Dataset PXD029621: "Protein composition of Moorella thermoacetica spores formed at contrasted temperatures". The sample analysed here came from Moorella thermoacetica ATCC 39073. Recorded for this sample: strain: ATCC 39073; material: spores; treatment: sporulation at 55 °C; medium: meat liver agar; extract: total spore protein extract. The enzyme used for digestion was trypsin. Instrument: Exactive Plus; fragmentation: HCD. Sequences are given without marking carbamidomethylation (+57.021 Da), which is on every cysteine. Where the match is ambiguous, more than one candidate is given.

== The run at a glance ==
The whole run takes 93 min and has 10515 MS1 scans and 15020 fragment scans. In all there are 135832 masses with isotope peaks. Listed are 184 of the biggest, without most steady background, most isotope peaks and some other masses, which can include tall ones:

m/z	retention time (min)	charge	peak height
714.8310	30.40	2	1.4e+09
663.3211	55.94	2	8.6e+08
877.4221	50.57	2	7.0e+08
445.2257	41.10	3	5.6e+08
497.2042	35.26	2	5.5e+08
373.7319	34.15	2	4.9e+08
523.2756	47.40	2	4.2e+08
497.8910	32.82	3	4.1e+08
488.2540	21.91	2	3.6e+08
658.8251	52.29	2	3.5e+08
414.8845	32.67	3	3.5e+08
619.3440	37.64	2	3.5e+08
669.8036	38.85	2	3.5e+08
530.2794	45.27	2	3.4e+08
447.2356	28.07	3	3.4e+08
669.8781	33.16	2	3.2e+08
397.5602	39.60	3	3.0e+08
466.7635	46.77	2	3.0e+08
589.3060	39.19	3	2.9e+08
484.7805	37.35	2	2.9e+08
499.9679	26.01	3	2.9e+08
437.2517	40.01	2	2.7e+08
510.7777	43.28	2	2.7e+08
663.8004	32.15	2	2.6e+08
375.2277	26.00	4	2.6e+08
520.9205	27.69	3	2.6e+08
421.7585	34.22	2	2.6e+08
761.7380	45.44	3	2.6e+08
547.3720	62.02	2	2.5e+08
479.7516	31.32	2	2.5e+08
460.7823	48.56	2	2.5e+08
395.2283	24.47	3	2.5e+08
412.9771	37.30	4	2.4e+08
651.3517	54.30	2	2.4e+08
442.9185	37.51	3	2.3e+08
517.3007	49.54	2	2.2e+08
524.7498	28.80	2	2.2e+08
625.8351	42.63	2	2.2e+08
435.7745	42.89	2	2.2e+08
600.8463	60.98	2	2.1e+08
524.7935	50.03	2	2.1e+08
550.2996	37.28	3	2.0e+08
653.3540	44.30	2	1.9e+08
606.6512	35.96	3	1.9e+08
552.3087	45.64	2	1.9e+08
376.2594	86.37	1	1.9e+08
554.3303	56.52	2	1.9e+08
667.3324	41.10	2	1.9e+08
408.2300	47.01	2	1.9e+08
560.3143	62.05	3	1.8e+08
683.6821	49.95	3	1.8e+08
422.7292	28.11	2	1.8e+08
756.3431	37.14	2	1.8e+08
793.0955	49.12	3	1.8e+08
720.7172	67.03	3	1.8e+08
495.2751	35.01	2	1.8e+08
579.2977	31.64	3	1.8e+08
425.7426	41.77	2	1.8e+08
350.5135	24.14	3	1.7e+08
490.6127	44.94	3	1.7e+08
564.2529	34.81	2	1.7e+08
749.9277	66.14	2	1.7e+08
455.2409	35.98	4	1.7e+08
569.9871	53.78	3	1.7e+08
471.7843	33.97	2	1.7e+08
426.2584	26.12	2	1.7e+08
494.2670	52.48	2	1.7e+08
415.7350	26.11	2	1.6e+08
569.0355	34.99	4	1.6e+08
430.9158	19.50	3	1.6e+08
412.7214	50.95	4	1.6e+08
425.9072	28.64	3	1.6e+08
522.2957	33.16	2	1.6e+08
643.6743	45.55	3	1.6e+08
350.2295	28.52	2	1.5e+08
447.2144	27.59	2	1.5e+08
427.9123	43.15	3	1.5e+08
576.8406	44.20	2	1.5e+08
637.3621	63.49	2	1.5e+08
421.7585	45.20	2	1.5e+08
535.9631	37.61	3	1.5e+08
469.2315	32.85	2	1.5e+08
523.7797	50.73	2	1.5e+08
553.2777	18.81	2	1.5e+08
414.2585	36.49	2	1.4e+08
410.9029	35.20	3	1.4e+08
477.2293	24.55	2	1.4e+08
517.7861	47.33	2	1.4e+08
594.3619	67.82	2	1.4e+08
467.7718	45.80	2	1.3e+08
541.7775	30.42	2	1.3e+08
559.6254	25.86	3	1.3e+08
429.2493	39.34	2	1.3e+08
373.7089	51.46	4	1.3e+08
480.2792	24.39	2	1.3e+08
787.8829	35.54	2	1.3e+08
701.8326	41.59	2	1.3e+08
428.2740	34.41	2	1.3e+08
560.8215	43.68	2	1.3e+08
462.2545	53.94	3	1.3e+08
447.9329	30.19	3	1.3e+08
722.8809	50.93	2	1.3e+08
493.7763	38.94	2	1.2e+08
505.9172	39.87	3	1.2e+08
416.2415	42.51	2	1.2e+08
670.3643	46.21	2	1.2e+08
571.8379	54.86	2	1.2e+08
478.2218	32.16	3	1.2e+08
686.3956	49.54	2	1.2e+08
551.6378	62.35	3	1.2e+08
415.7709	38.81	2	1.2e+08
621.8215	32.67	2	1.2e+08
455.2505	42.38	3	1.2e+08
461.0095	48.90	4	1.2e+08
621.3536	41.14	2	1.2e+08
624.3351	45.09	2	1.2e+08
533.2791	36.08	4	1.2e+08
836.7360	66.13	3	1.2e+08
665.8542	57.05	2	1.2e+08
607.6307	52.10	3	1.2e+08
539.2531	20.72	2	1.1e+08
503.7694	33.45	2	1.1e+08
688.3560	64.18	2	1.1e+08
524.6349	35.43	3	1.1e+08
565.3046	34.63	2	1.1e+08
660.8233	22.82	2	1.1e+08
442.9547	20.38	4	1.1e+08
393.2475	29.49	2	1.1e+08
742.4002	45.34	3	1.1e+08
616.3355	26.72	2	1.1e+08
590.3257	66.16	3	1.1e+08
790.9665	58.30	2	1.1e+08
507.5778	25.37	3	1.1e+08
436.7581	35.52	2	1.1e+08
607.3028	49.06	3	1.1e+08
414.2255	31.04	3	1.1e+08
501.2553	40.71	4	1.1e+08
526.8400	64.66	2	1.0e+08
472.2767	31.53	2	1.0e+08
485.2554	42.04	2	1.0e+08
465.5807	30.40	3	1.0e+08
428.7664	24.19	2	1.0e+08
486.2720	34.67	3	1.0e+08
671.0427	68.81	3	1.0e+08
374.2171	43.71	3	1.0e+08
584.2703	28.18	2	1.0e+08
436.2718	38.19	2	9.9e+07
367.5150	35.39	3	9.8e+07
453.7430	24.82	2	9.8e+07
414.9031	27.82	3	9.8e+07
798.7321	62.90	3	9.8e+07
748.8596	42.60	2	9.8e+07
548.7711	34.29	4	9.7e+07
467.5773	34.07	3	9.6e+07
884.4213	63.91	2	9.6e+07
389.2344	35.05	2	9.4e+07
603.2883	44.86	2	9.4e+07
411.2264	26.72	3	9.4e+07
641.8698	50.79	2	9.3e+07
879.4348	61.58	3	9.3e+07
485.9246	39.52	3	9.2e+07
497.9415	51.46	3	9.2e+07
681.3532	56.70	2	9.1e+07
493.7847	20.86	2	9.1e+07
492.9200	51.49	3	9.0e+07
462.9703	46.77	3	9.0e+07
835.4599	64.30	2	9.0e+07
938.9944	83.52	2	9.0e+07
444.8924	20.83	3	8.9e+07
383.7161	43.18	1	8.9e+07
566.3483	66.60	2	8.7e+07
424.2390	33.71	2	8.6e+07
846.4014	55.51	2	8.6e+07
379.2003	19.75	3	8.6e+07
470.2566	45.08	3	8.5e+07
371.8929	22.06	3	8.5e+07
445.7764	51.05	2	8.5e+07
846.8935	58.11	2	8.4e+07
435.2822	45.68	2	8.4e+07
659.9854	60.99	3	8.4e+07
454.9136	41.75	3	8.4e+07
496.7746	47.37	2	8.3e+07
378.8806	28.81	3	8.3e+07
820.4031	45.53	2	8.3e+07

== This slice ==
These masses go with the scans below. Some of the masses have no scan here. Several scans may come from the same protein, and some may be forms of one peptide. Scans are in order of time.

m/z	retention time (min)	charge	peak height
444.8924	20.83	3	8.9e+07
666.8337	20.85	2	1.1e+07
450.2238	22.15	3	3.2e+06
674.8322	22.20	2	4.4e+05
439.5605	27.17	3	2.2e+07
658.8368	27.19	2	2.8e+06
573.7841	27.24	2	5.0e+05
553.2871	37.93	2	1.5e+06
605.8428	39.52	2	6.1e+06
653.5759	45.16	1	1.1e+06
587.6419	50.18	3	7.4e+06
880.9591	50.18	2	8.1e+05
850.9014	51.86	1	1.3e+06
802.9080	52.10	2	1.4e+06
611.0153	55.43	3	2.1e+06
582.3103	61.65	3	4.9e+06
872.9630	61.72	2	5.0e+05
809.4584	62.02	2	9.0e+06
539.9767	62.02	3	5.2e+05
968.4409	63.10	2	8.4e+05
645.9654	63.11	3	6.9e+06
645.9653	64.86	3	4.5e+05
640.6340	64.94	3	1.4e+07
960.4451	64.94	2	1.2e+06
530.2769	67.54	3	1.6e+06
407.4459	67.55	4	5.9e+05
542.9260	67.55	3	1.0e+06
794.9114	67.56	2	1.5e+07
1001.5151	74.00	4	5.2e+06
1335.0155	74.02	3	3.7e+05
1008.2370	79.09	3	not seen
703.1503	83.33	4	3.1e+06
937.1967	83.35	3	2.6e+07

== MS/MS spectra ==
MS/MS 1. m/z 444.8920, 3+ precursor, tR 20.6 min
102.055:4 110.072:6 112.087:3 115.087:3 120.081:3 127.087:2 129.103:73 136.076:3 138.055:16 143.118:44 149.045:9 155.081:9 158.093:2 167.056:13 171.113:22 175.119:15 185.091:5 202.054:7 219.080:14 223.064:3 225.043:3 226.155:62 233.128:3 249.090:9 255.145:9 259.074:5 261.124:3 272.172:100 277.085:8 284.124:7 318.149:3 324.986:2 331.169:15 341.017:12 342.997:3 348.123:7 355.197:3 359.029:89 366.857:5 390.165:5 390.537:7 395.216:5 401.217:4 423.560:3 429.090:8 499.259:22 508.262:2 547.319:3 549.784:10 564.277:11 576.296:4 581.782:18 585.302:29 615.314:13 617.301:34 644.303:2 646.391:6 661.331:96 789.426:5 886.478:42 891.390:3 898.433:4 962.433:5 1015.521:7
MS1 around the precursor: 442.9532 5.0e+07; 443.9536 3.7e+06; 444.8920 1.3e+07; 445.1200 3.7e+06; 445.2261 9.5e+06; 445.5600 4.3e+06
Suggested sequence: VAM[+15.9949]EPKPYEPR (99%)
Identified fragments: imm E (102.055); imm R-NH3 (112.087); imm Y (136.076); a2 (143.118); y1-NH3 (158.093); b2 (171.113); y1 (175.119); internal AM[+15.9949] (219.080); internal PK (226.155); internal PY-CO (233.128); internal M[+15.9949]E-CO (249.090); y2-NH3 (255.145); internal M[+15.9949]E-H2O (259.074); internal PY (261.124); y2 (272.172); internal M[+15.9949]E (277.085); b3 (318.149); y5++ (331.169); internal AM[+15.9949]E (348.123); internal EPK (355.197); internal PYE (390.165); y6++ (395.216); y3 (401.217); precursor-CH4SO+++ (423.560); y8-H2O++ (499.259); y8++ (508.262); y9-CH4SO++ (549.784); y4 (564.277); y9++ (581.782); y10-CH4SO++ (585.302); internal PKPYE (615.314); y10++ (617.301); y5-NH3 (644.303); y5 (661.331); y6 (789.426); y7 (886.478); y8 (1015.521)

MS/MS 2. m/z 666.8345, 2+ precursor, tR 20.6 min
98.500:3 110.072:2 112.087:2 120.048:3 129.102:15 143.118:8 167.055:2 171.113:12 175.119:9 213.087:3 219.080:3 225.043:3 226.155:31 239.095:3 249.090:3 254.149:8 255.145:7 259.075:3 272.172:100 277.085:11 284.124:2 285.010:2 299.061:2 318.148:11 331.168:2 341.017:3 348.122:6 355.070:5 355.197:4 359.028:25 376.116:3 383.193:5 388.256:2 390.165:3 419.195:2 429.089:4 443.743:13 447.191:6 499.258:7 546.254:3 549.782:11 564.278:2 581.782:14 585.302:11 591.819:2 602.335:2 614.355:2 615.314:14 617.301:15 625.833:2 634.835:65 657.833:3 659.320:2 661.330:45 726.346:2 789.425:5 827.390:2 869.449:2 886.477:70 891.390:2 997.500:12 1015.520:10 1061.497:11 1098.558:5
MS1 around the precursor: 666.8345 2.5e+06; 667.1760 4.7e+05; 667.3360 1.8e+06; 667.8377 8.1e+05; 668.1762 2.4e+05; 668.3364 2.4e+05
Same neutral mass as scan 1, in a different charge state and at about the same time. The peaks in common include that scan's y4, y5, y5++, y6, y7, y8, y9++ and y10++.
Suggested sequence: VAM[+15.9949]EPKPYEPR (99%)
Identified fragments: imm R-NH3 (112.087); a2 (143.118); b2 (171.113); y1 (175.119); internal AM[+15.9949] (219.080); internal PK (226.155); internal M[+15.9949]E-CO (249.090); b3-CH4SO (254.149); y2-NH3 (255.145); internal M[+15.9949]E-H2O (259.075); y2 (272.172); internal M[+15.9949]E (277.085); b3 (318.148); y5++ (331.168); internal AM[+15.9949]E (348.122); internal EPK (355.197); b4-CH4SO (383.193); internal PYE (390.165); a4 (419.195); y7++ (443.743); b4 (447.191); y8-H2O++ (499.258); y9-CH4SO++ (549.782); y4 (564.278); y9++ (581.782); y10-CH4SO++ (585.302); internal PKPYE (615.314); y10++ (617.301); precursor-CH4SO++ (634.835); precursor-H2O++ (657.833); y5 (661.330); y6 (789.425); y7-NH3 (869.449); y7 (886.477); b9-CH4SO (997.500); y8 (1015.520); b9 (1061.497); y9-CH4SO (1098.558)

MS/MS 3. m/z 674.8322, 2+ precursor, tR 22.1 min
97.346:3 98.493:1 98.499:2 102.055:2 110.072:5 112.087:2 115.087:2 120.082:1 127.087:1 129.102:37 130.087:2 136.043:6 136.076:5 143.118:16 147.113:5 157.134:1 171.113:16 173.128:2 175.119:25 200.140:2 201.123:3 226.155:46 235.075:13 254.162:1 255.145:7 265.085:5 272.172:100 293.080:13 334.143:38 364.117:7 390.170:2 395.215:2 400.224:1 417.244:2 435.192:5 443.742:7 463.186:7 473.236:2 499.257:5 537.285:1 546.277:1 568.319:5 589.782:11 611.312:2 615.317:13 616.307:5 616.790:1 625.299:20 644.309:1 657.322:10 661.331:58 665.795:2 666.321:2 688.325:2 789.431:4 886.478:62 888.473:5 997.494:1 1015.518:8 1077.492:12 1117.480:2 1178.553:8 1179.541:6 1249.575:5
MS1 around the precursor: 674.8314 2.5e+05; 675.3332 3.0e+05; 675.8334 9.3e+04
Relative to scan 2, the neutral mass is about 16.00 Da heavier. Recurring here: scan 2's b2, y1, y2, y5, y6, y7, y7++ and y8. Shifted by that mass, divided by the ion's charge: scan 2's b3 to 334.143, b4 to 463.186, b9 to 1077.492, y9++ to 589.782, y10++ to 625.299.
Suggested sequence: VAM[+31.9898]EPKPYEPR (90%)
Identified fragments: imm E (102.055); imm R-NH3 (112.087); imm Y (136.076); a2 (143.118); b2 (171.113); y1 (175.119); internal PK (226.155); internal AM[+31.9898] (235.075); y2-H2O (254.162); y2-NH3 (255.145); internal M[+31.9898]E-CO (265.085); y2 (272.172); internal M[+31.9898]E (293.080); b3 (334.143); internal AM[+31.9898]E (364.117); y6++ (395.215); a4 (435.192); y7++ (443.742); b4 (463.186); y8-H2O++ (499.257); y9++ (589.782); internal PKPYE (615.317); y10-NH3++ (616.790); y10++ (625.299); y5-NH3 (644.309); y5 (661.331); precursor-NH3++ (666.321); y6 (789.431); y7 (886.478); y8 (1015.518); b9 (1077.492); y9 (1178.553)

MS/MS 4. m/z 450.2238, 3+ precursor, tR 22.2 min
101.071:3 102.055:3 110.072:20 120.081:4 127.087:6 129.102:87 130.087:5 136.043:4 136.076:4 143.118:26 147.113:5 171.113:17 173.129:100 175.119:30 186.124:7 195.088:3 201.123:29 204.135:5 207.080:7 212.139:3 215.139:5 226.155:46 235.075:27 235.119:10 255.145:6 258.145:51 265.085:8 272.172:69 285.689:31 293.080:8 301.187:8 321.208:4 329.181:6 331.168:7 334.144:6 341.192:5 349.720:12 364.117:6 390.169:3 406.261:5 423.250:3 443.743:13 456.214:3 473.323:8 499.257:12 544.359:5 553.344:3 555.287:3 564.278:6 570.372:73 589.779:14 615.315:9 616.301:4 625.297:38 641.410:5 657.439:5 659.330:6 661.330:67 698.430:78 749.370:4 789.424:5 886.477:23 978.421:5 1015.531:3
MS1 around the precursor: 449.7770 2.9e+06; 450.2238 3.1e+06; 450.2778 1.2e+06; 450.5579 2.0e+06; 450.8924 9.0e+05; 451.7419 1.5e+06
The same neutral mass as scan 3, in a different charge state and at about the same time. Recurring here: that scan's y1, y2, y5, y6, y7, y7++, y9++ and y10++.
Suggested sequence: VAM[+31.9898]EPKPYEPR (90%)
Identified fragments: imm E (102.055); imm Y (136.076); a2 (143.118); b2 (171.113); y1 (175.119); y2-NH3 (255.145); y2 (272.172); y5++ (331.168); b3 (334.144); internal AM[+31.9898]E (364.117); internal PYE (390.169); y7++ (443.743); y8-H2O++ (499.257); y4 (564.278); y9++ (589.779); internal PKPYE (615.315); y10++ (625.297); y5 (661.330); y6 (789.424); y7 (886.477)

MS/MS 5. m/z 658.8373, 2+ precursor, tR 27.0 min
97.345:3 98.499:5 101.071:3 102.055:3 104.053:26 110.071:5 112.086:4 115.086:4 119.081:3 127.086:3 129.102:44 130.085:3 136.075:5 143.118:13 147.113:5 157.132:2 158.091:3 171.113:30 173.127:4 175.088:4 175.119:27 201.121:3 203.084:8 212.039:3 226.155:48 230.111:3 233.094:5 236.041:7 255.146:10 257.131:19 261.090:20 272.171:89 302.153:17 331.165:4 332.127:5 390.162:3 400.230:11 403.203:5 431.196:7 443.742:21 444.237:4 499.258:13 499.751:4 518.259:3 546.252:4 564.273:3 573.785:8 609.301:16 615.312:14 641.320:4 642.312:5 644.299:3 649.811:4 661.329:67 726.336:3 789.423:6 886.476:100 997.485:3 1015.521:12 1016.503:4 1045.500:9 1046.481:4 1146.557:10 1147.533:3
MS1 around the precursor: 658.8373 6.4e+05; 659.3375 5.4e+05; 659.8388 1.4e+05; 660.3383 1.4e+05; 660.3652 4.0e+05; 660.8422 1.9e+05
Compared with scan 1, the neutral mass is about 15.99 Da lighter. Recurring here: that scan's y1, y2, y4, y5, y5++, y6, y7 and y8. Shifted by that mass, divided by the ion's charge: scan 1's b3 to 302.153, y9++ to 573.785, y10++ to 609.301.
Suggested sequence: VAMEPKPYEPR (99%)
Identified fragments: imm E (102.055); imm M (104.053); imm R-NH3 (112.086); imm Y (136.075); a2 (143.118); y1-NH3 (158.091); b2 (171.113); internal AM-CO (175.088); y1 (175.119); internal AM (203.084); internal PK (226.155); internal ME-CO (233.094); y2-NH3 (255.146); internal ME (261.090); y2 (272.171); b3 (302.153); y5++ (331.165); internal AME (332.127); internal PYE (390.162); a4 (403.203); b4 (431.196); y7++ (443.742); y8-H2O++ (499.258); y8-NH3++ (499.751); internal KPYE (518.259); y4 (564.273); y9++ (573.785); y10++ (609.301); internal PKPYE (615.312); y5-NH3 (644.299); y5 (661.329); y6 (789.423); y7 (886.476); y8 (1015.521); b9 (1045.500); y9 (1146.557)

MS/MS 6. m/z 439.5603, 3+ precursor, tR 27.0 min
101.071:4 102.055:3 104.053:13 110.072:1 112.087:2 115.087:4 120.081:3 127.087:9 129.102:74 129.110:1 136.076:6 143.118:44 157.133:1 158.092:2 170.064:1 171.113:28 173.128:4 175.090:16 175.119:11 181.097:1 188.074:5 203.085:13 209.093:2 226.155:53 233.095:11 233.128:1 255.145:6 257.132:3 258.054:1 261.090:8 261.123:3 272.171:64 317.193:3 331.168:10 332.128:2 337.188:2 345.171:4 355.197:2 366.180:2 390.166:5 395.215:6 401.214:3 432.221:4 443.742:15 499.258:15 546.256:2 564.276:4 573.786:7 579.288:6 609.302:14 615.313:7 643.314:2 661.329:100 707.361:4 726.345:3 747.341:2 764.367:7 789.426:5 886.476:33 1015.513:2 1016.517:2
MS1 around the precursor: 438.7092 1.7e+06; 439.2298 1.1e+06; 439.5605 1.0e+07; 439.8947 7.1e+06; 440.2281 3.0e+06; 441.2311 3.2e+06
Same neutral mass as scan 5, at another charge and at about the same time. Shared peaks include that scan's y5, y5++, y6, y7, y7++, y8, y9++ and y10++.
Suggested sequence: VAMEPKPYEPR (99%)
Identified fragments: imm E (102.055); imm M (104.053); imm R-NH3 (112.087); imm Y (136.076); a2 (143.118); y1-NH3 (158.092); b2 (171.113); internal AM-CO (175.090); y1 (175.119); internal AM (203.085); internal PK (226.155); internal ME-CO (233.095); internal PY-CO (233.128); y2-NH3 (255.145); internal ME (261.090); internal PY (261.123); y2 (272.171); y5++ (331.168); internal AME (332.128); internal EPK-H2O (337.188); internal EPK (355.197); internal PYE (390.166); y6++ (395.215); y3 (401.214); y7++ (443.742); y8-H2O++ (499.258); y4 (564.276); y9++ (573.786); y10++ (609.302); internal PKPYE (615.313); y5-H2O (643.314); y5 (661.329); y6 (789.426); y7 (886.476); y8 (1015.513); y8 iso1 (1016.517)

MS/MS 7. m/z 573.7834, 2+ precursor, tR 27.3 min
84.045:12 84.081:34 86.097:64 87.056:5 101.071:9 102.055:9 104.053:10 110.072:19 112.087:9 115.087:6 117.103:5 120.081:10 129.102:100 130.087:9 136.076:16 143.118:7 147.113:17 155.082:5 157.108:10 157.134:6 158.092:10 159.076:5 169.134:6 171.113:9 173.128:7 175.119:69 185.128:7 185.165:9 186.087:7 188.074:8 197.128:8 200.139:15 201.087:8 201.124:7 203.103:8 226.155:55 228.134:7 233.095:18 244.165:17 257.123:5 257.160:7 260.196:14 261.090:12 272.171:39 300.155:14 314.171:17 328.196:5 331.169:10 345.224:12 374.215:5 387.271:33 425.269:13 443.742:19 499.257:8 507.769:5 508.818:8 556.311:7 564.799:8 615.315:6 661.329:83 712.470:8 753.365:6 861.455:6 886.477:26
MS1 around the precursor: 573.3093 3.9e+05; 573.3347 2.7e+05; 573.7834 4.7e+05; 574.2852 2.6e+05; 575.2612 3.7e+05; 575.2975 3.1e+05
Relative to scan 6, this peptide measures about 170.11 Da lighter. Recurring here: scan 6's y1, y2, y5, y5++, y7 and y7++.
Suggested sequence: MEPKPYEPR (95%)
Identified fragments: imm E-H2O (84.045); imm K-NH3 (84.081); imm E (102.055); imm M (104.053); imm R-NH3 (112.087); imm Y (136.076); y1-H2O (157.108); y1-NH3 (158.092); y1 (175.119); a2 (233.095); b2 (261.090); y2 (272.171); y5++ (331.169); y7++ (443.742); y8-H2O++ (499.257); internal PKPYE (615.315); y5 (661.329); y7 (886.477)

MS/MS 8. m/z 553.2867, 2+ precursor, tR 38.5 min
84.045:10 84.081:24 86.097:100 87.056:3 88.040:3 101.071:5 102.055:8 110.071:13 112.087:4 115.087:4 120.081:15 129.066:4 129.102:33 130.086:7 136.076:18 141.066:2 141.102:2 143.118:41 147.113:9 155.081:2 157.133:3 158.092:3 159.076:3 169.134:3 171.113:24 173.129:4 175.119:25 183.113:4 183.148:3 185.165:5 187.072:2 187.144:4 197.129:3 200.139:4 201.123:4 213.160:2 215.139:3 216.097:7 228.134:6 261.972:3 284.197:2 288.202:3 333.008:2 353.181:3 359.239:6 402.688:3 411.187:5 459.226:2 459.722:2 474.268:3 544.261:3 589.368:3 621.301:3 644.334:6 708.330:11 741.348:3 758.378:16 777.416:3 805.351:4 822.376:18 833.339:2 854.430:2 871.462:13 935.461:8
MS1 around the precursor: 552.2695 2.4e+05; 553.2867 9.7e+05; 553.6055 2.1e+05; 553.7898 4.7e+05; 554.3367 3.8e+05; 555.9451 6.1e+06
Suggested sequence: AVINSM[+15.9949]DAIR (99%)
Identified fragments: imm L/I (86.097); imm N (87.056); imm D (88.040); imm R-NH3 (112.087); a2 (143.118); y1-NH3 (158.092); internal DA-CO (159.076); b2 (171.113); y1 (175.119); internal VI-CO (185.165); internal DA (187.072); internal IN-CO (200.139); internal VI (213.160); internal IN (228.134); b3 (284.197); y2 (288.202); y3 (359.239); y7-H2O++ (402.688); y8-H2O++ (459.226); y8-NH3++ (459.722); y4 (474.268); y5 (621.301); y6-CH4SO (644.334); y6 (708.330); y7-CH4SO (758.378); y7-NH3 (805.351); y7 (822.376); y8-CH4SO (871.462); y8 (935.461)

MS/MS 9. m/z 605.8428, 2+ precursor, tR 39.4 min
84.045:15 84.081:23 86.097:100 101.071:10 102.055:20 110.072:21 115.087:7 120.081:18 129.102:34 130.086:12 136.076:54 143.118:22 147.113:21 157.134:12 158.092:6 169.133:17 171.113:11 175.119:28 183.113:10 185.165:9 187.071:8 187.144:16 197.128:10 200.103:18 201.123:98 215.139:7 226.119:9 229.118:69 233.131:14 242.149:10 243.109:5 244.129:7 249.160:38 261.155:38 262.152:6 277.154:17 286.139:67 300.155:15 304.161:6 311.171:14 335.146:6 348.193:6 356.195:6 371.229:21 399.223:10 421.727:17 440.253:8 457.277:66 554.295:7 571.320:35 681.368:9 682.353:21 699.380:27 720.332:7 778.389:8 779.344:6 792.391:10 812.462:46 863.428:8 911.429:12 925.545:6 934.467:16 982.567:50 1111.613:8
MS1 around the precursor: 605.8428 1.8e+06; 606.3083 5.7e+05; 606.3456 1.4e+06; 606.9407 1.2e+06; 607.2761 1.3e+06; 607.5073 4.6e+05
Suggested sequence: VEGLLQNPVNK (99%)
Identified fragments: imm E-H2O (84.045); imm K-NH3 (84.081); imm L/I (86.097); imm Q (101.071); imm E (102.055); y1-H2O (129.102); y1-NH3 (130.086); internal GL-CO (143.118); y1 (147.113); internal PV-CO (169.133); internal GL (171.113); internal EG (187.071); internal PV (197.128); a2 (201.123); b2 (229.118); internal LQ (242.149); internal QN (243.109); y2-NH3 (244.129); y2 (261.155); b3 (286.139); internal EGL (300.155); internal NPV (311.171); internal LQN (356.195); a4 (371.229); b4 (399.223); y4-NH3 (440.253); y4 (457.277); y5-NH3 (554.295); y5 (571.320); y6-NH3 (682.353); y6 (699.380); y7 (812.462); y8 (925.545); y9 (982.567); y10 (1111.613)

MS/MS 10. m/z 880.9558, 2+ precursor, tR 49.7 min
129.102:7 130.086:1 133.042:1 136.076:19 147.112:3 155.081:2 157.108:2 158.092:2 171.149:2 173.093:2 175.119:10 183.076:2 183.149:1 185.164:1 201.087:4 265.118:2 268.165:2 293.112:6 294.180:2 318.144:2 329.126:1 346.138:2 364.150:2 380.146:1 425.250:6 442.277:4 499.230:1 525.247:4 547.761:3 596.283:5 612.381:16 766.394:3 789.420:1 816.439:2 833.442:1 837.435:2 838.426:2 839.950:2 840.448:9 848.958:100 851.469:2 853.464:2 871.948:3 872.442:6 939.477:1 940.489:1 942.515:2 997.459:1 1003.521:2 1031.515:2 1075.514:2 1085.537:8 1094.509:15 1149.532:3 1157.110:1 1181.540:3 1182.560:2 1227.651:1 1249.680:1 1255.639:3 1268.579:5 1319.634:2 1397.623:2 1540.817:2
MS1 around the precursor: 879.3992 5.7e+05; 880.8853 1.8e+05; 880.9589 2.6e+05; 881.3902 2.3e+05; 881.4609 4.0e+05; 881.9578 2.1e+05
Suggested sequence: RFAAGLAEAM[+15.9949]DAVPGIR (90%)
Identified fragments: y1-H2O (157.108); y1-NH3 (158.092); y1 (175.119); y4-NH3 (425.250); y4 (442.277); y6 (612.381); b8 (816.439); precursor-CH4SO++ (848.958); precursor-H2O++ (871.948); precursor-NH3++ (872.442); b11-CH4SO (1085.537); b11 (1149.532); b13-CH4SO (1255.639); b13 (1319.634); y16-CH4SO (1540.817)

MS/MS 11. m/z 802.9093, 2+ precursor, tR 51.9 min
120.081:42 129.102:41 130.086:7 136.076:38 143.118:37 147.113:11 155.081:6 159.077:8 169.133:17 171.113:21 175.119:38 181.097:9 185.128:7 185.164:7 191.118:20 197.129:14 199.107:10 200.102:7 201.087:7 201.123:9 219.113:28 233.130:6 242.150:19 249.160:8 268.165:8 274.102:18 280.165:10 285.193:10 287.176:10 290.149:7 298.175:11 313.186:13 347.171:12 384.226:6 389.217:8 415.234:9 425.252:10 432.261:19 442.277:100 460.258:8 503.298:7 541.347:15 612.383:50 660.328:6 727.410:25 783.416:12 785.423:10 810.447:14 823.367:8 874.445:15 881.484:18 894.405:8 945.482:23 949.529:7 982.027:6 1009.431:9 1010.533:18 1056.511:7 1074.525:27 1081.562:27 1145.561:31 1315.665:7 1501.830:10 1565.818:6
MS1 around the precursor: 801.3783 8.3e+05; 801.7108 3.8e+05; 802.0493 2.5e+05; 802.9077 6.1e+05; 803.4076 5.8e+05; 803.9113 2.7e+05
Compared with scan 10, the neutral mass is about 156.09 Da lighter. The peaks in common include that scan's y1, y4 and y6.
Suggested sequence: FAAGLAEAM[+15.9949]DAVPGIR (99%)
Identified fragments: imm F (120.081); internal GL-CO (143.118); internal PG (155.081); internal VP-CO (169.133); internal GL (171.113); y1 (175.119); internal LA (185.128); a2 (191.118); internal VP (197.129); internal AAG (200.102); internal AE (201.087); b2 (219.113); internal AGL (242.150); internal AVP (268.165); b3 (290.149); internal AAGL (313.186); b4 (347.171); y4-NH3 (425.252); a5 (432.261); y4 (442.277); b5 (460.258); y5 (541.347); y6 (612.383); y7 (727.410); y8-CH4SO (810.447); y8 (874.445); y9-CH4SO (881.484); y9 (945.482); y10-H2O (1056.511); y10 (1074.525); y11-CH4SO (1081.562); y11 (1145.561); y13 (1315.665)

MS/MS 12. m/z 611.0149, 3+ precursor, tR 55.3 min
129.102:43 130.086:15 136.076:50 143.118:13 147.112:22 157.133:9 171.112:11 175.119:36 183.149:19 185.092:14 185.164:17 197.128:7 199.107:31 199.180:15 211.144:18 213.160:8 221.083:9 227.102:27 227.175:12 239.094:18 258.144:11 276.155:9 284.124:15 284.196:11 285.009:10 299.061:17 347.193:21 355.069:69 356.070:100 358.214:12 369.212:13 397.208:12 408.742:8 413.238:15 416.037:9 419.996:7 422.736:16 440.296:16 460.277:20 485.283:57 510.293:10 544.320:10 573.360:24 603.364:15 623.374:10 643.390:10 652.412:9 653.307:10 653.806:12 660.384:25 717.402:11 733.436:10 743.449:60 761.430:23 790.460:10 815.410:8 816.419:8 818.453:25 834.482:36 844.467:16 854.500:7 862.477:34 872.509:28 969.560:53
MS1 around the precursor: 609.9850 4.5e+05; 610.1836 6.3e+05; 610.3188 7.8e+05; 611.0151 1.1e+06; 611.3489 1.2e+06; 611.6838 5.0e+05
Suggested sequence: GRIIYGTTPEGILLAEK (99%)
Identified fragments: y1-H2O (129.102); y1-NH3 (130.086); imm Y (136.076); y1 (147.112); y2-H2O (258.144); y2 (276.155); internal PEG (284.124); internal GIL (284.196); y3 (347.193); internal PEGI (397.208); internal EGIL (413.238); b8-H2O++ (422.736); b4 (440.296); y4 (460.277); y9++ (485.283); internal PEGIL (510.293); y5 (573.360); b5 (603.364); internal PEGILL (623.374); b6 (660.384); a7 (733.436); b7 (761.430); a8 (834.482); b8-H2O (844.467); y8-H2O (854.500); b8 (862.477); y8 (872.509); y9 (969.560)

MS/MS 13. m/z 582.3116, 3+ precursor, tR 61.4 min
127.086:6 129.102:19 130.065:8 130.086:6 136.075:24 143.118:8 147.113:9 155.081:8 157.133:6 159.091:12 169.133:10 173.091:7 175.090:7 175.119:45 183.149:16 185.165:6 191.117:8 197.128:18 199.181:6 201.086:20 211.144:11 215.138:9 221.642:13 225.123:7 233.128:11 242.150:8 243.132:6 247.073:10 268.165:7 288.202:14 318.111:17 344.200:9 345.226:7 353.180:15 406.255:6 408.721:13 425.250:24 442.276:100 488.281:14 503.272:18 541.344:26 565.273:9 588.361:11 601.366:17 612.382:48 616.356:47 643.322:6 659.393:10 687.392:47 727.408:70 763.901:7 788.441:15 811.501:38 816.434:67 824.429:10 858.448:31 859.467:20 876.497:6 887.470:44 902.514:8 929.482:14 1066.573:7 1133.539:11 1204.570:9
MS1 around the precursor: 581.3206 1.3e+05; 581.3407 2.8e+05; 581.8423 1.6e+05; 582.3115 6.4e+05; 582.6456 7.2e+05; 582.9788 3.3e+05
Compared with scan 10, this peptide measures about 15.98 Da lighter. The peaks in common include scan 10's b8, y1, y4 and y6. Shifted by that mass: scan 10's b11 to 1133.539.
Suggested sequence: RFAAGLAEAMDAVPGIR (99%)
Identified fragments: internal PG-CO (127.086); internal PG (155.081); internal VP-CO (169.133); internal AE-CO (173.091); y1 (175.119); internal VP (197.128); internal AE (201.086); y4++ (221.642); internal AGL (242.150); b5-H2O++ (243.132); internal MD (247.073); internal AVP (268.165); y2 (288.202); internal AMD (318.111); b7++ (344.200); y3 (345.226); b8++ (408.721); y4-NH3 (425.250); y4 (442.276); b5 (503.272); y5 (541.344); a6 (588.361); y6 (612.382); b6 (616.356); b13-H2O++ (643.322); a7 (659.393); b7 (687.392); y7 (727.408); a8 (788.441); b8 (816.434); y8 (858.448); b9 (887.470); y9 (929.482); b11 (1133.539); b12 (1204.570)

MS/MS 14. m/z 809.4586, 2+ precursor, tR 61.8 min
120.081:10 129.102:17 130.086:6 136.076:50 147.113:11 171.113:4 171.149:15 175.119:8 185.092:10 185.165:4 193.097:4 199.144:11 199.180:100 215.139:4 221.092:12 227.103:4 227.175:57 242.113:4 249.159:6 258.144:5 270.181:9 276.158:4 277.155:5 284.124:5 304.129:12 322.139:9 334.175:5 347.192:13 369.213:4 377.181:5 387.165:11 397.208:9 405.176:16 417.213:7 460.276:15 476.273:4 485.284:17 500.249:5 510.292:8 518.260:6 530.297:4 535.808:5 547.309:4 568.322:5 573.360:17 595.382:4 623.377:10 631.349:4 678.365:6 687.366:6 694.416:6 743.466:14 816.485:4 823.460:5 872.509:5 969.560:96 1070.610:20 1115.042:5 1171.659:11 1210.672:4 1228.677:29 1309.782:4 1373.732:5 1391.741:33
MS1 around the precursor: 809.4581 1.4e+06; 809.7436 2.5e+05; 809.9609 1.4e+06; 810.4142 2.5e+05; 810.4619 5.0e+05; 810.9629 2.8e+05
Against scan 12, this peptide measures about 213.12 Da lighter. Shared peaks include scan 12's y1, y2, y3, y4, y5, y8, y9 and y9++. Moved by the same mass: that scan's b4 to 227.175 (b2 here).
Suggested sequence: IIYGTTPEGILLAEK (99%)
Identified fragments: y1-H2O (129.102); y1-NH3 (130.086); imm Y (136.076); y1 (147.113); internal GI (171.113); internal YG-CO (193.097); a2 (199.180); internal YG (221.092); internal PE (227.103); b2 (227.175); internal IY-CO (249.159); y2-H2O (258.144); y2 (276.158); internal IY (277.155); internal PEG (284.124); internal YGT-H2O (304.129); internal YGT (322.139); internal IYG (334.175); y3 (347.192); internal PEGI (397.208); y4 (460.276); y9++ (485.284); internal PEGIL (510.292); b5-H2O (530.297); y10++ (535.808); y5 (573.360); internal PEGILL (623.377); b6-H2O (631.349); y13-H2O++ (687.366); y7 (743.466); y8 (872.509); y9 (969.560); y10 (1070.610); y11 (1171.659); y12-H2O (1210.672); y12 (1228.677); y13-H2O (1373.732); y13 (1391.741)
Probably mixed in: VVAVLDRDCSFGYEGVLATEVK, charge 3, m/z 809.75; its peaks: b2 (199.144); b3 (270.181); y4 (476.273); y5 (547.309); y8 (816.485)

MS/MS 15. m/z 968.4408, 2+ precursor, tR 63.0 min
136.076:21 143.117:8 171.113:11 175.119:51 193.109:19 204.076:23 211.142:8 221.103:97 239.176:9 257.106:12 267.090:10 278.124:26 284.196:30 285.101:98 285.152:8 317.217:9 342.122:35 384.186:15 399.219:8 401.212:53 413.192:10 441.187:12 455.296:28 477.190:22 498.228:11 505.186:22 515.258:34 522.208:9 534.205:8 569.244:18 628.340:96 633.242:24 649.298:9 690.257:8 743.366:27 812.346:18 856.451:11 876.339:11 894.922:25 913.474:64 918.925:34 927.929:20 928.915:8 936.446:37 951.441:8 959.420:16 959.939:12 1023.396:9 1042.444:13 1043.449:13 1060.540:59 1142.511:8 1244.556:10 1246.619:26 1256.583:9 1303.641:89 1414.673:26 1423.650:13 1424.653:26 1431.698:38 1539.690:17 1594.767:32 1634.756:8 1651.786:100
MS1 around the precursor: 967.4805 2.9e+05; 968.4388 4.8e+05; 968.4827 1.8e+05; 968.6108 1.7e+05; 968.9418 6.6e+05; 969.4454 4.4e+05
Suggested sequence: M[+15.9949]HGYQGWFGLDINPER (99%)
Identified fragments: imm Y (136.076); internal GL-CO (143.117); internal GL (171.113); y1 (175.119); b2-CH4SO (221.103); a2 (257.106); b2-H2O (267.090); b3-CH4SO (278.124); b2 (285.101); b3 (342.122); y3-NH3 (384.186); y3 (401.212); b4-CH4SO (441.187); a4 (477.190); y4-NH3 (498.228); b4 (505.186); y4 (515.258); b5-CH4SO (569.244); y5 (628.340); b5 (633.242); b6 (690.257); y6 (743.366); b7-CH4SO (812.346); y7 (856.451); b7 (876.339); y15++ (894.922); y8 (913.474); precursor-CH4SO++ (936.446); b8-CH4SO (959.420); precursor-NH3++ (959.939); y9 (1060.540); y10 (1246.619); y11 (1303.641); y12-NH3 (1414.673); y12 (1431.698); y13 (1594.767); y14-NH3 (1634.756); y14 (1651.786)

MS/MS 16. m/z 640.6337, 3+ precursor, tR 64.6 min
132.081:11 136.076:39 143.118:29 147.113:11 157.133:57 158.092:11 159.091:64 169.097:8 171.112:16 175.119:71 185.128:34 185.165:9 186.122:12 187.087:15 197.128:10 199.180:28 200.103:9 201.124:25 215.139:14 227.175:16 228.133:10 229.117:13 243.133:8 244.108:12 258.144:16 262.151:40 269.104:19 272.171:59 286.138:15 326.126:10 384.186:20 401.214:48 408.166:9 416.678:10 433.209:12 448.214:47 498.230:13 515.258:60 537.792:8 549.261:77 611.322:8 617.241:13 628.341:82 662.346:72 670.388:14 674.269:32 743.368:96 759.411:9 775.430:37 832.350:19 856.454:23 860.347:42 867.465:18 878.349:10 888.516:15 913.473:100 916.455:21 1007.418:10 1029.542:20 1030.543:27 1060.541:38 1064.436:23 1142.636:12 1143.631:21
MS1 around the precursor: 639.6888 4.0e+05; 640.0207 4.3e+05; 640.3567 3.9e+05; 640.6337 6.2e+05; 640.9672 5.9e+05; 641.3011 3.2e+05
Compared with scan 15, this peptide measures about 15.99 Da lighter. Recurring here: that scan's y1, y3, y4, y5, y6, y7, y8 and y9. Moved by the same mass: scan 15's b3 to 326.126, b5 to 617.241, b6 to 674.269, b7 to 860.347.
Suggested sequence: MHGYQGWFGLDINPER (99%)
Identified fragments: imm Y (136.076); internal GL-CO (143.118); y1-NH3 (158.092); imm W (159.091); internal GL (171.112); y1 (175.119); internal LD-CO (201.124); internal IN (228.133); internal LD (229.117); internal GW (244.108); b2 (269.104); internal GLD (286.138); b3 (326.126); y3-NH3 (384.186); y3 (401.214); internal FGLD (433.209); y4-NH3 (498.230); y4 (515.258); y5-NH3 (611.322); b5 (617.241); y5 (628.341); b6 (674.269); y6 (743.368); a7 (832.350); y7 (856.454); b7 (860.347); y8 (913.473); b8 (1007.418); y9 (1060.541); b9 (1064.436)
Probably mixed in: AIAQTGMKDILILTGESR, charge 3, m/z 639.69; its peaks: b2 (185.128); y2 (262.151); y4 (448.214); y5 (549.261); y6 (662.346); y7 (775.430); y8 (888.516); b9 (916.455); b10 (1029.542)

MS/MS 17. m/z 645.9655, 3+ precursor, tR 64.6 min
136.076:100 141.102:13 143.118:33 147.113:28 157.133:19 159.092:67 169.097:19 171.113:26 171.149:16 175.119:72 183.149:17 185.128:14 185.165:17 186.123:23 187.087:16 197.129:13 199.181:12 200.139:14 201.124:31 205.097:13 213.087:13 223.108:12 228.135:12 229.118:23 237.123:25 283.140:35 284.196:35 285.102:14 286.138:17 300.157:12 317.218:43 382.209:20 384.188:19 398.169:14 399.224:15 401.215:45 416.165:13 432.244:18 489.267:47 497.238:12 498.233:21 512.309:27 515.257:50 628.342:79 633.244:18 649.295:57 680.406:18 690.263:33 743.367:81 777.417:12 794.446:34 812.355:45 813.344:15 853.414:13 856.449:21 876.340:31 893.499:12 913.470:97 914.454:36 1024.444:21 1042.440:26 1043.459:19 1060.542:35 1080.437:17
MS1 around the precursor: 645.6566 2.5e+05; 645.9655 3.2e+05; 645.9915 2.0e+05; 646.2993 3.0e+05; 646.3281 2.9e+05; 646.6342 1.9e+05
Same neutral mass as scan 15, at another charge, but 2 min later. Shared peaks include that scan's y1, y3, y4, y5, y6, y7, y8 and y9.
Suggested sequence: M[+15.9949]HGYQGWFGLDINPER (99%)
Identified fragments: imm Y (136.076); internal GL-CO (143.118); imm W (159.092); internal GL (171.113); y1 (175.119); internal IN-CO (200.139); internal LD-CO (201.124); internal FG (205.097); internal IN (228.135); internal LD (229.118); b2 (285.102); internal GLD (286.138); y3-NH3 (384.188); internal GLDI (399.224); y3 (401.215); y4-NH3 (498.233); y4 (515.257); y5 (628.342); b5 (633.244); b6 (690.263); y6 (743.367); y7 (856.449); b7 (876.340); y8 (913.470); y9 (1060.542); b9 (1080.437)

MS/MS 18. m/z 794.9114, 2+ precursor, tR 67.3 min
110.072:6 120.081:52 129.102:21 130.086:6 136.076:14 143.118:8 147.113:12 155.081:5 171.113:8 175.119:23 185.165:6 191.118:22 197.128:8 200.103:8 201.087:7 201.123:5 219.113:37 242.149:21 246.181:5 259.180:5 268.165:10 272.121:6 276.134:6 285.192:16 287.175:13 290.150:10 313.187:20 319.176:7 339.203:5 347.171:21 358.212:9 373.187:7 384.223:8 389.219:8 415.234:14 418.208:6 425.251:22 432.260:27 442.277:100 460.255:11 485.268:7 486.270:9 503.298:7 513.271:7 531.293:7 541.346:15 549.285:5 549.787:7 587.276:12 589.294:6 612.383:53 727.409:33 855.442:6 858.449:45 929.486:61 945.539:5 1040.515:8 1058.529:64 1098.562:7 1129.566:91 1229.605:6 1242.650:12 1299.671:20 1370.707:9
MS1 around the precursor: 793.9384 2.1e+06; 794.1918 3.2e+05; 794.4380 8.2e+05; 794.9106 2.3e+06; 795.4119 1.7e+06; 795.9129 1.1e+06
Against scan 11, this peptide measures about 16.00 Da lighter. The peaks in common include that scan's b3, b4, b5, y1, y4, y5, y6 and y7. Moved by the same mass: scan 11's y8 to 858.449, y9 to 929.486, y10 to 1058.529, y11 to 1129.566, y13 to 1299.671.
Suggested sequence: FAAGLAEAMDAVPGIR (99%)
Identified fragments: imm F (120.081); internal GL-CO (143.118); internal PG (155.081); internal GL (171.113); y1 (175.119); a2 (191.118); internal VP (197.128); internal AAG (200.103); internal AE (201.087); b2 (219.113); internal AGL (242.149); internal AVP (268.165); b3 (290.150); internal AAGL (313.187); a4 (319.176); b4 (347.171); y4-NH3 (425.251); a5 (432.260); y4 (442.277); b5 (460.255); a6 (503.298); b6 (531.293); y5 (541.346); y6 (612.383); y7 (727.409); y8 (858.449); y9 (929.486); y10-H2O (1040.515); y10 (1058.529); y11 (1129.566); y12 (1242.650); y13 (1299.671); y14 (1370.707)

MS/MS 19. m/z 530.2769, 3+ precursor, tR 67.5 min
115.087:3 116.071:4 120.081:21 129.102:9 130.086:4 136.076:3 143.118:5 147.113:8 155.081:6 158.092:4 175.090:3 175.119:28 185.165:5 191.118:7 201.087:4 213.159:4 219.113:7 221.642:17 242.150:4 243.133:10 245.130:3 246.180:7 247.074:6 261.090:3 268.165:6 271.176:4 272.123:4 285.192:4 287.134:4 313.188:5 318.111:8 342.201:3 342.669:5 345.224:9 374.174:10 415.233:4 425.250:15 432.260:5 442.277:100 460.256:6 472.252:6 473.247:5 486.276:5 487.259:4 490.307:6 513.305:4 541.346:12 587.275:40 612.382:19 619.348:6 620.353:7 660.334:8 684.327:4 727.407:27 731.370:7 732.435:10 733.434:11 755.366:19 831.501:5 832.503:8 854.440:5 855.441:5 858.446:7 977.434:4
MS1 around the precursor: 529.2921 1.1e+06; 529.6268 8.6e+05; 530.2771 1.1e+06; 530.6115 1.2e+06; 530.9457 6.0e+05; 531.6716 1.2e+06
Same neutral mass as scan 18, in a different charge state and at about the same time. The peaks in common include that scan's b2, b5, y1, y4, y5, y6, y7 and y8.
Suggested sequence: FAAGLAEAMDAVPGIR (99%)
Identified fragments: imm F (120.081); internal PG (155.081); y1-NH3 (158.092); y1 (175.119); a2 (191.118); internal AE (201.087); b2 (219.113); y4++ (221.642); internal AGL (242.150); internal MD (247.074); internal AVP (268.165); y5++ (271.176); internal AEA (272.123); internal AAGL (313.188); internal AMD (318.111); y3 (345.224); y4-NH3 (425.250); a5 (432.260); y4 (442.277); b5 (460.256); y5 (541.346); y6 (612.382); b7 (660.334); y7 (727.407); b8 (731.370); y8 (858.446); b10 (977.434)
Probably mixed in: DRTVDPAVLEMLVK, charge 3, m/z 529.29; its peaks: y1 (147.113); y2 (246.180); b4 (472.252); y4 (490.307); b5 (587.275); y5 (619.348); b6 (684.327); y6 (732.435); b7 (755.366); y7 (831.501); b8 (854.440)

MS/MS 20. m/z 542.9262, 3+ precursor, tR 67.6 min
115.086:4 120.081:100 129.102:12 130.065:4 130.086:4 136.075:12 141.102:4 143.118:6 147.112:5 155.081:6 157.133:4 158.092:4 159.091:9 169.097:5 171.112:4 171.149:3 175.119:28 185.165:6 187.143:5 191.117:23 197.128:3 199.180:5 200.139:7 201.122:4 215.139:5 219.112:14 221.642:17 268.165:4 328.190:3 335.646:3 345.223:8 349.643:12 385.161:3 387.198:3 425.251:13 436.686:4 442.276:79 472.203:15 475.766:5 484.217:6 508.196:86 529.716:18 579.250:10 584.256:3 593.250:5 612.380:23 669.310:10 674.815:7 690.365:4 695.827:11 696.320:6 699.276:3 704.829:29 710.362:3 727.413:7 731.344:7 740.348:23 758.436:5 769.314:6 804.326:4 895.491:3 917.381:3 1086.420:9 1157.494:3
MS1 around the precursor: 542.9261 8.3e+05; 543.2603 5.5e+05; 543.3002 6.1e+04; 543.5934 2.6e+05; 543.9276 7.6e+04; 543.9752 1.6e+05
Against scan 19, this peptide measures about 37.95 Da heavier. The peaks in common include scan 19's b2, y1, y3, y4, y4++, y6 and y7. Moved by the same mass: that scan's b8 to 769.314.
Suggested sequence: FAAGLAEAMDAVPGIR, carrying a calcium ion in place of two protons (+37.947 Da) at an undetermined site (90%)
Identified fragments: imm F (120.081); internal GL-CO (143.118); internal PG (155.081); y1-NH3 (158.092); internal GL (171.112); y1 (175.119); a2 (191.117); internal VP (197.128); b2 (219.112); y4++ (221.642); internal AVP (268.165); y3 (345.223); y4-NH3 (425.251); y4 (442.276); y11++ (584.256); y6 (612.380); y13++ (669.310); y14-H2O++ (695.827); y14-NH3++ (696.320); y14++ (704.829); y7 (727.413); y15-H2O++ (731.344); y15++ (740.348); b8 (769.314); b11 (1086.420)

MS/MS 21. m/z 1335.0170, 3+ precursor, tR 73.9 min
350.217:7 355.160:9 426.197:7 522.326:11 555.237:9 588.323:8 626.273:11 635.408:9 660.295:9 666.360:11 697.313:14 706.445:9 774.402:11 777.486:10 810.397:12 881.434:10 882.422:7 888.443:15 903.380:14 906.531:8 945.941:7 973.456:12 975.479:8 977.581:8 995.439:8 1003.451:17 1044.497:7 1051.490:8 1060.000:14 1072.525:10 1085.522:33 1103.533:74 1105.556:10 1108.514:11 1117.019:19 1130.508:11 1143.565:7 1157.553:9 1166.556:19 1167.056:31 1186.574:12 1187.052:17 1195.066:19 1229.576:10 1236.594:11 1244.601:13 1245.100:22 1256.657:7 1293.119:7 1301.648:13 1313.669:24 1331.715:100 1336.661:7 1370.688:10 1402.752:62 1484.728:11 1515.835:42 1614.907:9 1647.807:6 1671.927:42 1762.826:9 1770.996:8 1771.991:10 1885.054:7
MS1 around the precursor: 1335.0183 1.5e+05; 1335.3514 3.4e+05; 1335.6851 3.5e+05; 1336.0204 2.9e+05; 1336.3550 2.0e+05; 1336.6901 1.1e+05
Suggested sequence: LVHTHWNSQPLGNYDQDLNVGVIAPEQAEAALYVLK (99%)
Identified fragments: b3 (350.217); internal PEQ (355.160); internal APEQ (426.197); y4 (522.326); internal PEQAE (555.237); b5 (588.323); internal PEQAEA (626.273); y5 (635.408); internal PLGNYD (660.295); y12++ (666.360); y6 (706.445); b6 (774.402); y7 (777.486); b7 (888.443); y8 (906.531); b16++ (945.941); b8 (975.479); b17++ (1003.451); b18-NH3++ (1051.490); b18++ (1060.000); b9-H2O (1085.522); b9 (1103.533); b19-NH3++ (1108.514); b19++ (1117.019); b20-H2O++ (1157.553); b20++ (1166.556); b20++ iso1 (1167.056); b21++ (1195.066); b22++ (1244.601); b22++ iso1 (1245.100); b11 (1313.669); y12 (1331.715); b24++ (1336.661); b12 (1370.688); y13 (1402.752); b13 (1484.728); y14 (1515.835); y15 (1614.907); b14 (1647.807); y16 (1671.927); b15 (1762.826); y17 (1770.996); y17 iso1 (1771.991); y18 (1885.054)

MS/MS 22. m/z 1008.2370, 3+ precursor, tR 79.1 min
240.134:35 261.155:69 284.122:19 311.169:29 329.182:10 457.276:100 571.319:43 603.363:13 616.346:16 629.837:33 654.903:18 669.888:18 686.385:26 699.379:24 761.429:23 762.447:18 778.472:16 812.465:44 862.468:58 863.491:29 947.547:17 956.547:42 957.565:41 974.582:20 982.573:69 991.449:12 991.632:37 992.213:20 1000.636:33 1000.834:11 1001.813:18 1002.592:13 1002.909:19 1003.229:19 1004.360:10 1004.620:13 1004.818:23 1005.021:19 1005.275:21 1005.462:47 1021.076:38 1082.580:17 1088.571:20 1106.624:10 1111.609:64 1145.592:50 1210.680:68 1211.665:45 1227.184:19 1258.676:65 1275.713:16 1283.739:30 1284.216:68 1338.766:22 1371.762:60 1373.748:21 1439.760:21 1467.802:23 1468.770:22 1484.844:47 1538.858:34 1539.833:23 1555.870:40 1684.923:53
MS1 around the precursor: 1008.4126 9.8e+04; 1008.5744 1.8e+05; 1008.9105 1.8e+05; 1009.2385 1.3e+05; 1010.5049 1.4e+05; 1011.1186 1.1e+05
Against scan 12, the neutral mass is about 1191.67 Da heavier. The peaks in common include that scan's b5, b7 and b8. Shifted by that mass: that scan's y1 to 1338.766 (y12 here), y2 to 1467.802 (y13 here), y3 to 1538.858 (y14 here).
Suggested sequence: GRIIYGTTPEGILLAEKVEGLLQNPVNK (99%)
Identified fragments: y2 (261.155); internal PEG (284.122); internal NPV (311.169); internal AEK (329.182); y4 (457.276); y5 (571.319); b5 (603.363); b12++ (629.837); y12++ (669.888); b13++ (686.385); y6 (699.379); b7 (761.429); y7 (812.465); b8 (862.468); b18-H2O++ (947.547); b18++ (956.547); y9 (982.573); b19++ (1021.076); b10 (1088.571); y10 (1111.609); b11 (1145.592); y11 (1210.680); b12 (1258.676); y12 (1338.766); b13 (1371.762); y13 (1467.802); b14 (1484.844); y14 (1538.858); b15 (1555.870); b16 (1684.923)

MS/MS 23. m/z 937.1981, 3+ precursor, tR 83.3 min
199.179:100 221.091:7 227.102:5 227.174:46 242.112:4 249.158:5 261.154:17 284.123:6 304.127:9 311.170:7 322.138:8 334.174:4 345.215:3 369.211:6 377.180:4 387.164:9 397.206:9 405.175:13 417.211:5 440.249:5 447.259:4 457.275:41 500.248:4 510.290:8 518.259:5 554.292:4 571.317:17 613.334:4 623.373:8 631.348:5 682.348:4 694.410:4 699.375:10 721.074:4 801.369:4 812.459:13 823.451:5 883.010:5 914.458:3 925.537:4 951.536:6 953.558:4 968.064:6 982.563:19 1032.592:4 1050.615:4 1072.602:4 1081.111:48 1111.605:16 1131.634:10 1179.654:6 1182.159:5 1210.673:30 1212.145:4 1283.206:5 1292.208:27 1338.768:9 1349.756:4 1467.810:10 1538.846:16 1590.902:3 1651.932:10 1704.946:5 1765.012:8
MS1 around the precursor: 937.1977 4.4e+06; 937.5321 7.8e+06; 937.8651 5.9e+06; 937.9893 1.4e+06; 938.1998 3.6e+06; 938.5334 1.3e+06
Against scan 22, this peptide measures about 213.12 Da lighter. Shared peaks include scan 22's y6, y7, y9, y10, y11, y12, y13 and y14.
Suggested sequence: IIYGTTPEGILLAEKVEGLLQNPVNK (99%)
Identified fragments: a2 (199.179); internal YG (221.091); internal PE (227.102); b2 (227.174); y2 (261.154); internal PEG (284.123); internal YGT-H2O (304.127); internal NPV (311.170); internal YGT (322.138); internal IYG (334.174); internal PEGI (397.206); y4-NH3 (440.249); b4 (447.259); y4 (457.275); internal PEGIL (510.290); y5-NH3 (554.292); y5 (571.317); internal PEGILL (623.373); b6-H2O (631.348); y6-NH3 (682.348); y6 (699.375); y7 (812.459); y16++ (883.010); b9-H2O (914.458); y8 (925.537); y18++ (968.064); y9 (982.563); y19++ (1032.592); y20-NH3++ (1072.602); y20++ (1081.111); y10 (1111.605); y21++ (1131.634); y22++ (1182.159); y11 (1210.673); y24-H2O++ (1283.206); y24++ (1292.208); y12 (1338.768); y13 (1467.810); y14 (1538.846); y15 (1651.932); y16 (1765.012)

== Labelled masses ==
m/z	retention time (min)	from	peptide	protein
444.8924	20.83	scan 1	VAM[+15.9949]EPKPYEPR	Xylose isomerase (Q2RGW7)
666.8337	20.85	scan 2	VAM[+15.9949]EPKPYEPR	Xylose isomerase (Q2RGW7)
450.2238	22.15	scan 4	VAM[+31.9898]EPKPYEPR	Xylose isomerase (Q2RGW7)
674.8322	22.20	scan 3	VAM[+31.9898]EPKPYEPR	Xylose isomerase (Q2RGW7)
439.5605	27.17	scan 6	VAMEPKPYEPR	Xylose isomerase (Q2RGW7)
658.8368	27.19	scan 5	VAMEPKPYEPR	Xylose isomerase (Q2RGW7)
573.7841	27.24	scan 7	MEPKPYEPR	Xylose isomerase (Q2RGW7)
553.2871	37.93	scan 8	AVINSM[+15.9949]DAIR	Xylose isomerase (Q2RGW7)
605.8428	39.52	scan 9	VEGLLQNPVNK	Xylose isomerase (Q2RGW7)
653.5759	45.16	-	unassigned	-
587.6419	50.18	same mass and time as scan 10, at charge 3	RFAAGLAEAM[+15.9949]DAVPGIR	Xylose isomerase (Q2RGW7)
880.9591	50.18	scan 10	RFAAGLAEAM[+15.9949]DAVPGIR	Xylose isomerase (Q2RGW7)
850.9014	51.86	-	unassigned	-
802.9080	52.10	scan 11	FAAGLAEAM[+15.9949]DAVPGIR	Xylose isomerase (Q2RGW7)
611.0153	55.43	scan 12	GRIIYGTTPEGILLAEK	Xylose isomerase (Q2RGW7)
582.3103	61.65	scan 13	RFAAGLAEAMDAVPGIR	Xylose isomerase (Q2RGW7)
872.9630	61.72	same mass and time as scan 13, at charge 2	RFAAGLAEAMDAVPGIR	Xylose isomerase (Q2RGW7)
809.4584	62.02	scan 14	IIYGTTPEGILLAEK	Xylose isomerase (Q2RGW7)
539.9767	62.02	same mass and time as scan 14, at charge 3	IIYGTTPEGILLAEK	Xylose isomerase (Q2RGW7)
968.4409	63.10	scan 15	M[+15.9949]HGYQGWFGLDINPER	Xylose isomerase (Q2RGW7)
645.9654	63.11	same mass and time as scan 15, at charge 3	M[+15.9949]HGYQGWFGLDINPER	Xylose isomerase (Q2RGW7)
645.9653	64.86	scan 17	M[+15.9949]HGYQGWFGLDINPER	Xylose isomerase (Q2RGW7)
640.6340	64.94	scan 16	MHGYQGWFGLDINPER	Xylose isomerase (Q2RGW7)
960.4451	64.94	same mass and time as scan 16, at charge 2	MHGYQGWFGLDINPER	Xylose isomerase (Q2RGW7)
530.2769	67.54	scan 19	FAAGLAEAMDAVPGIR	Xylose isomerase (Q2RGW7)
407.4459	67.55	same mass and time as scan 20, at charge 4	FAAGLAEAMDAVPGIR with a calcium ion in place of two protons (+37.947 Da) (unlocalised)	Xylose isomerase (Q2RGW7)
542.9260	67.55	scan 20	FAAGLAEAMDAVPGIR with a calcium ion in place of two protons (+37.947 Da); the site is not settled	Xylose isomerase (Q2RGW7)
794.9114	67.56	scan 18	FAAGLAEAMDAVPGIR	Xylose isomerase (Q2RGW7)
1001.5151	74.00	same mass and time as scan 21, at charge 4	LVHTHWNSQPLGNYDQDLNVGVIAPEQAEAALYVLK	Xylose isomerase (Q2RGW7)
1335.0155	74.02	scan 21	LVHTHWNSQPLGNYDQDLNVGVIAPEQAEAALYVLK	Xylose isomerase (Q2RGW7)
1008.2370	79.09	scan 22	GRIIYGTTPEGILLAEKVEGLLQNPVNK	Xylose isomerase (Q2RGW7)
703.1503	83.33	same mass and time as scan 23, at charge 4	IIYGTTPEGILLAEKVEGLLQNPVNK	Xylose isomerase (Q2RGW7)
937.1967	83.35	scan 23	IIYGTTPEGILLAEKVEGLLQNPVNK	Xylose isomerase (Q2RGW7)

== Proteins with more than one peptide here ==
- Scans 1, 2, 3, 4, 5, 6, 7, 8, 9, 10, 11, 12, 13, 14, 15, 16, 17, 18, 19, 20, 21, 22 and 23: 12 peptides of Xylose isomerase (Moth_2026, Q2RGW7). These scans cover residues 169-224, 263-314 and 320-329 of its 380 residues.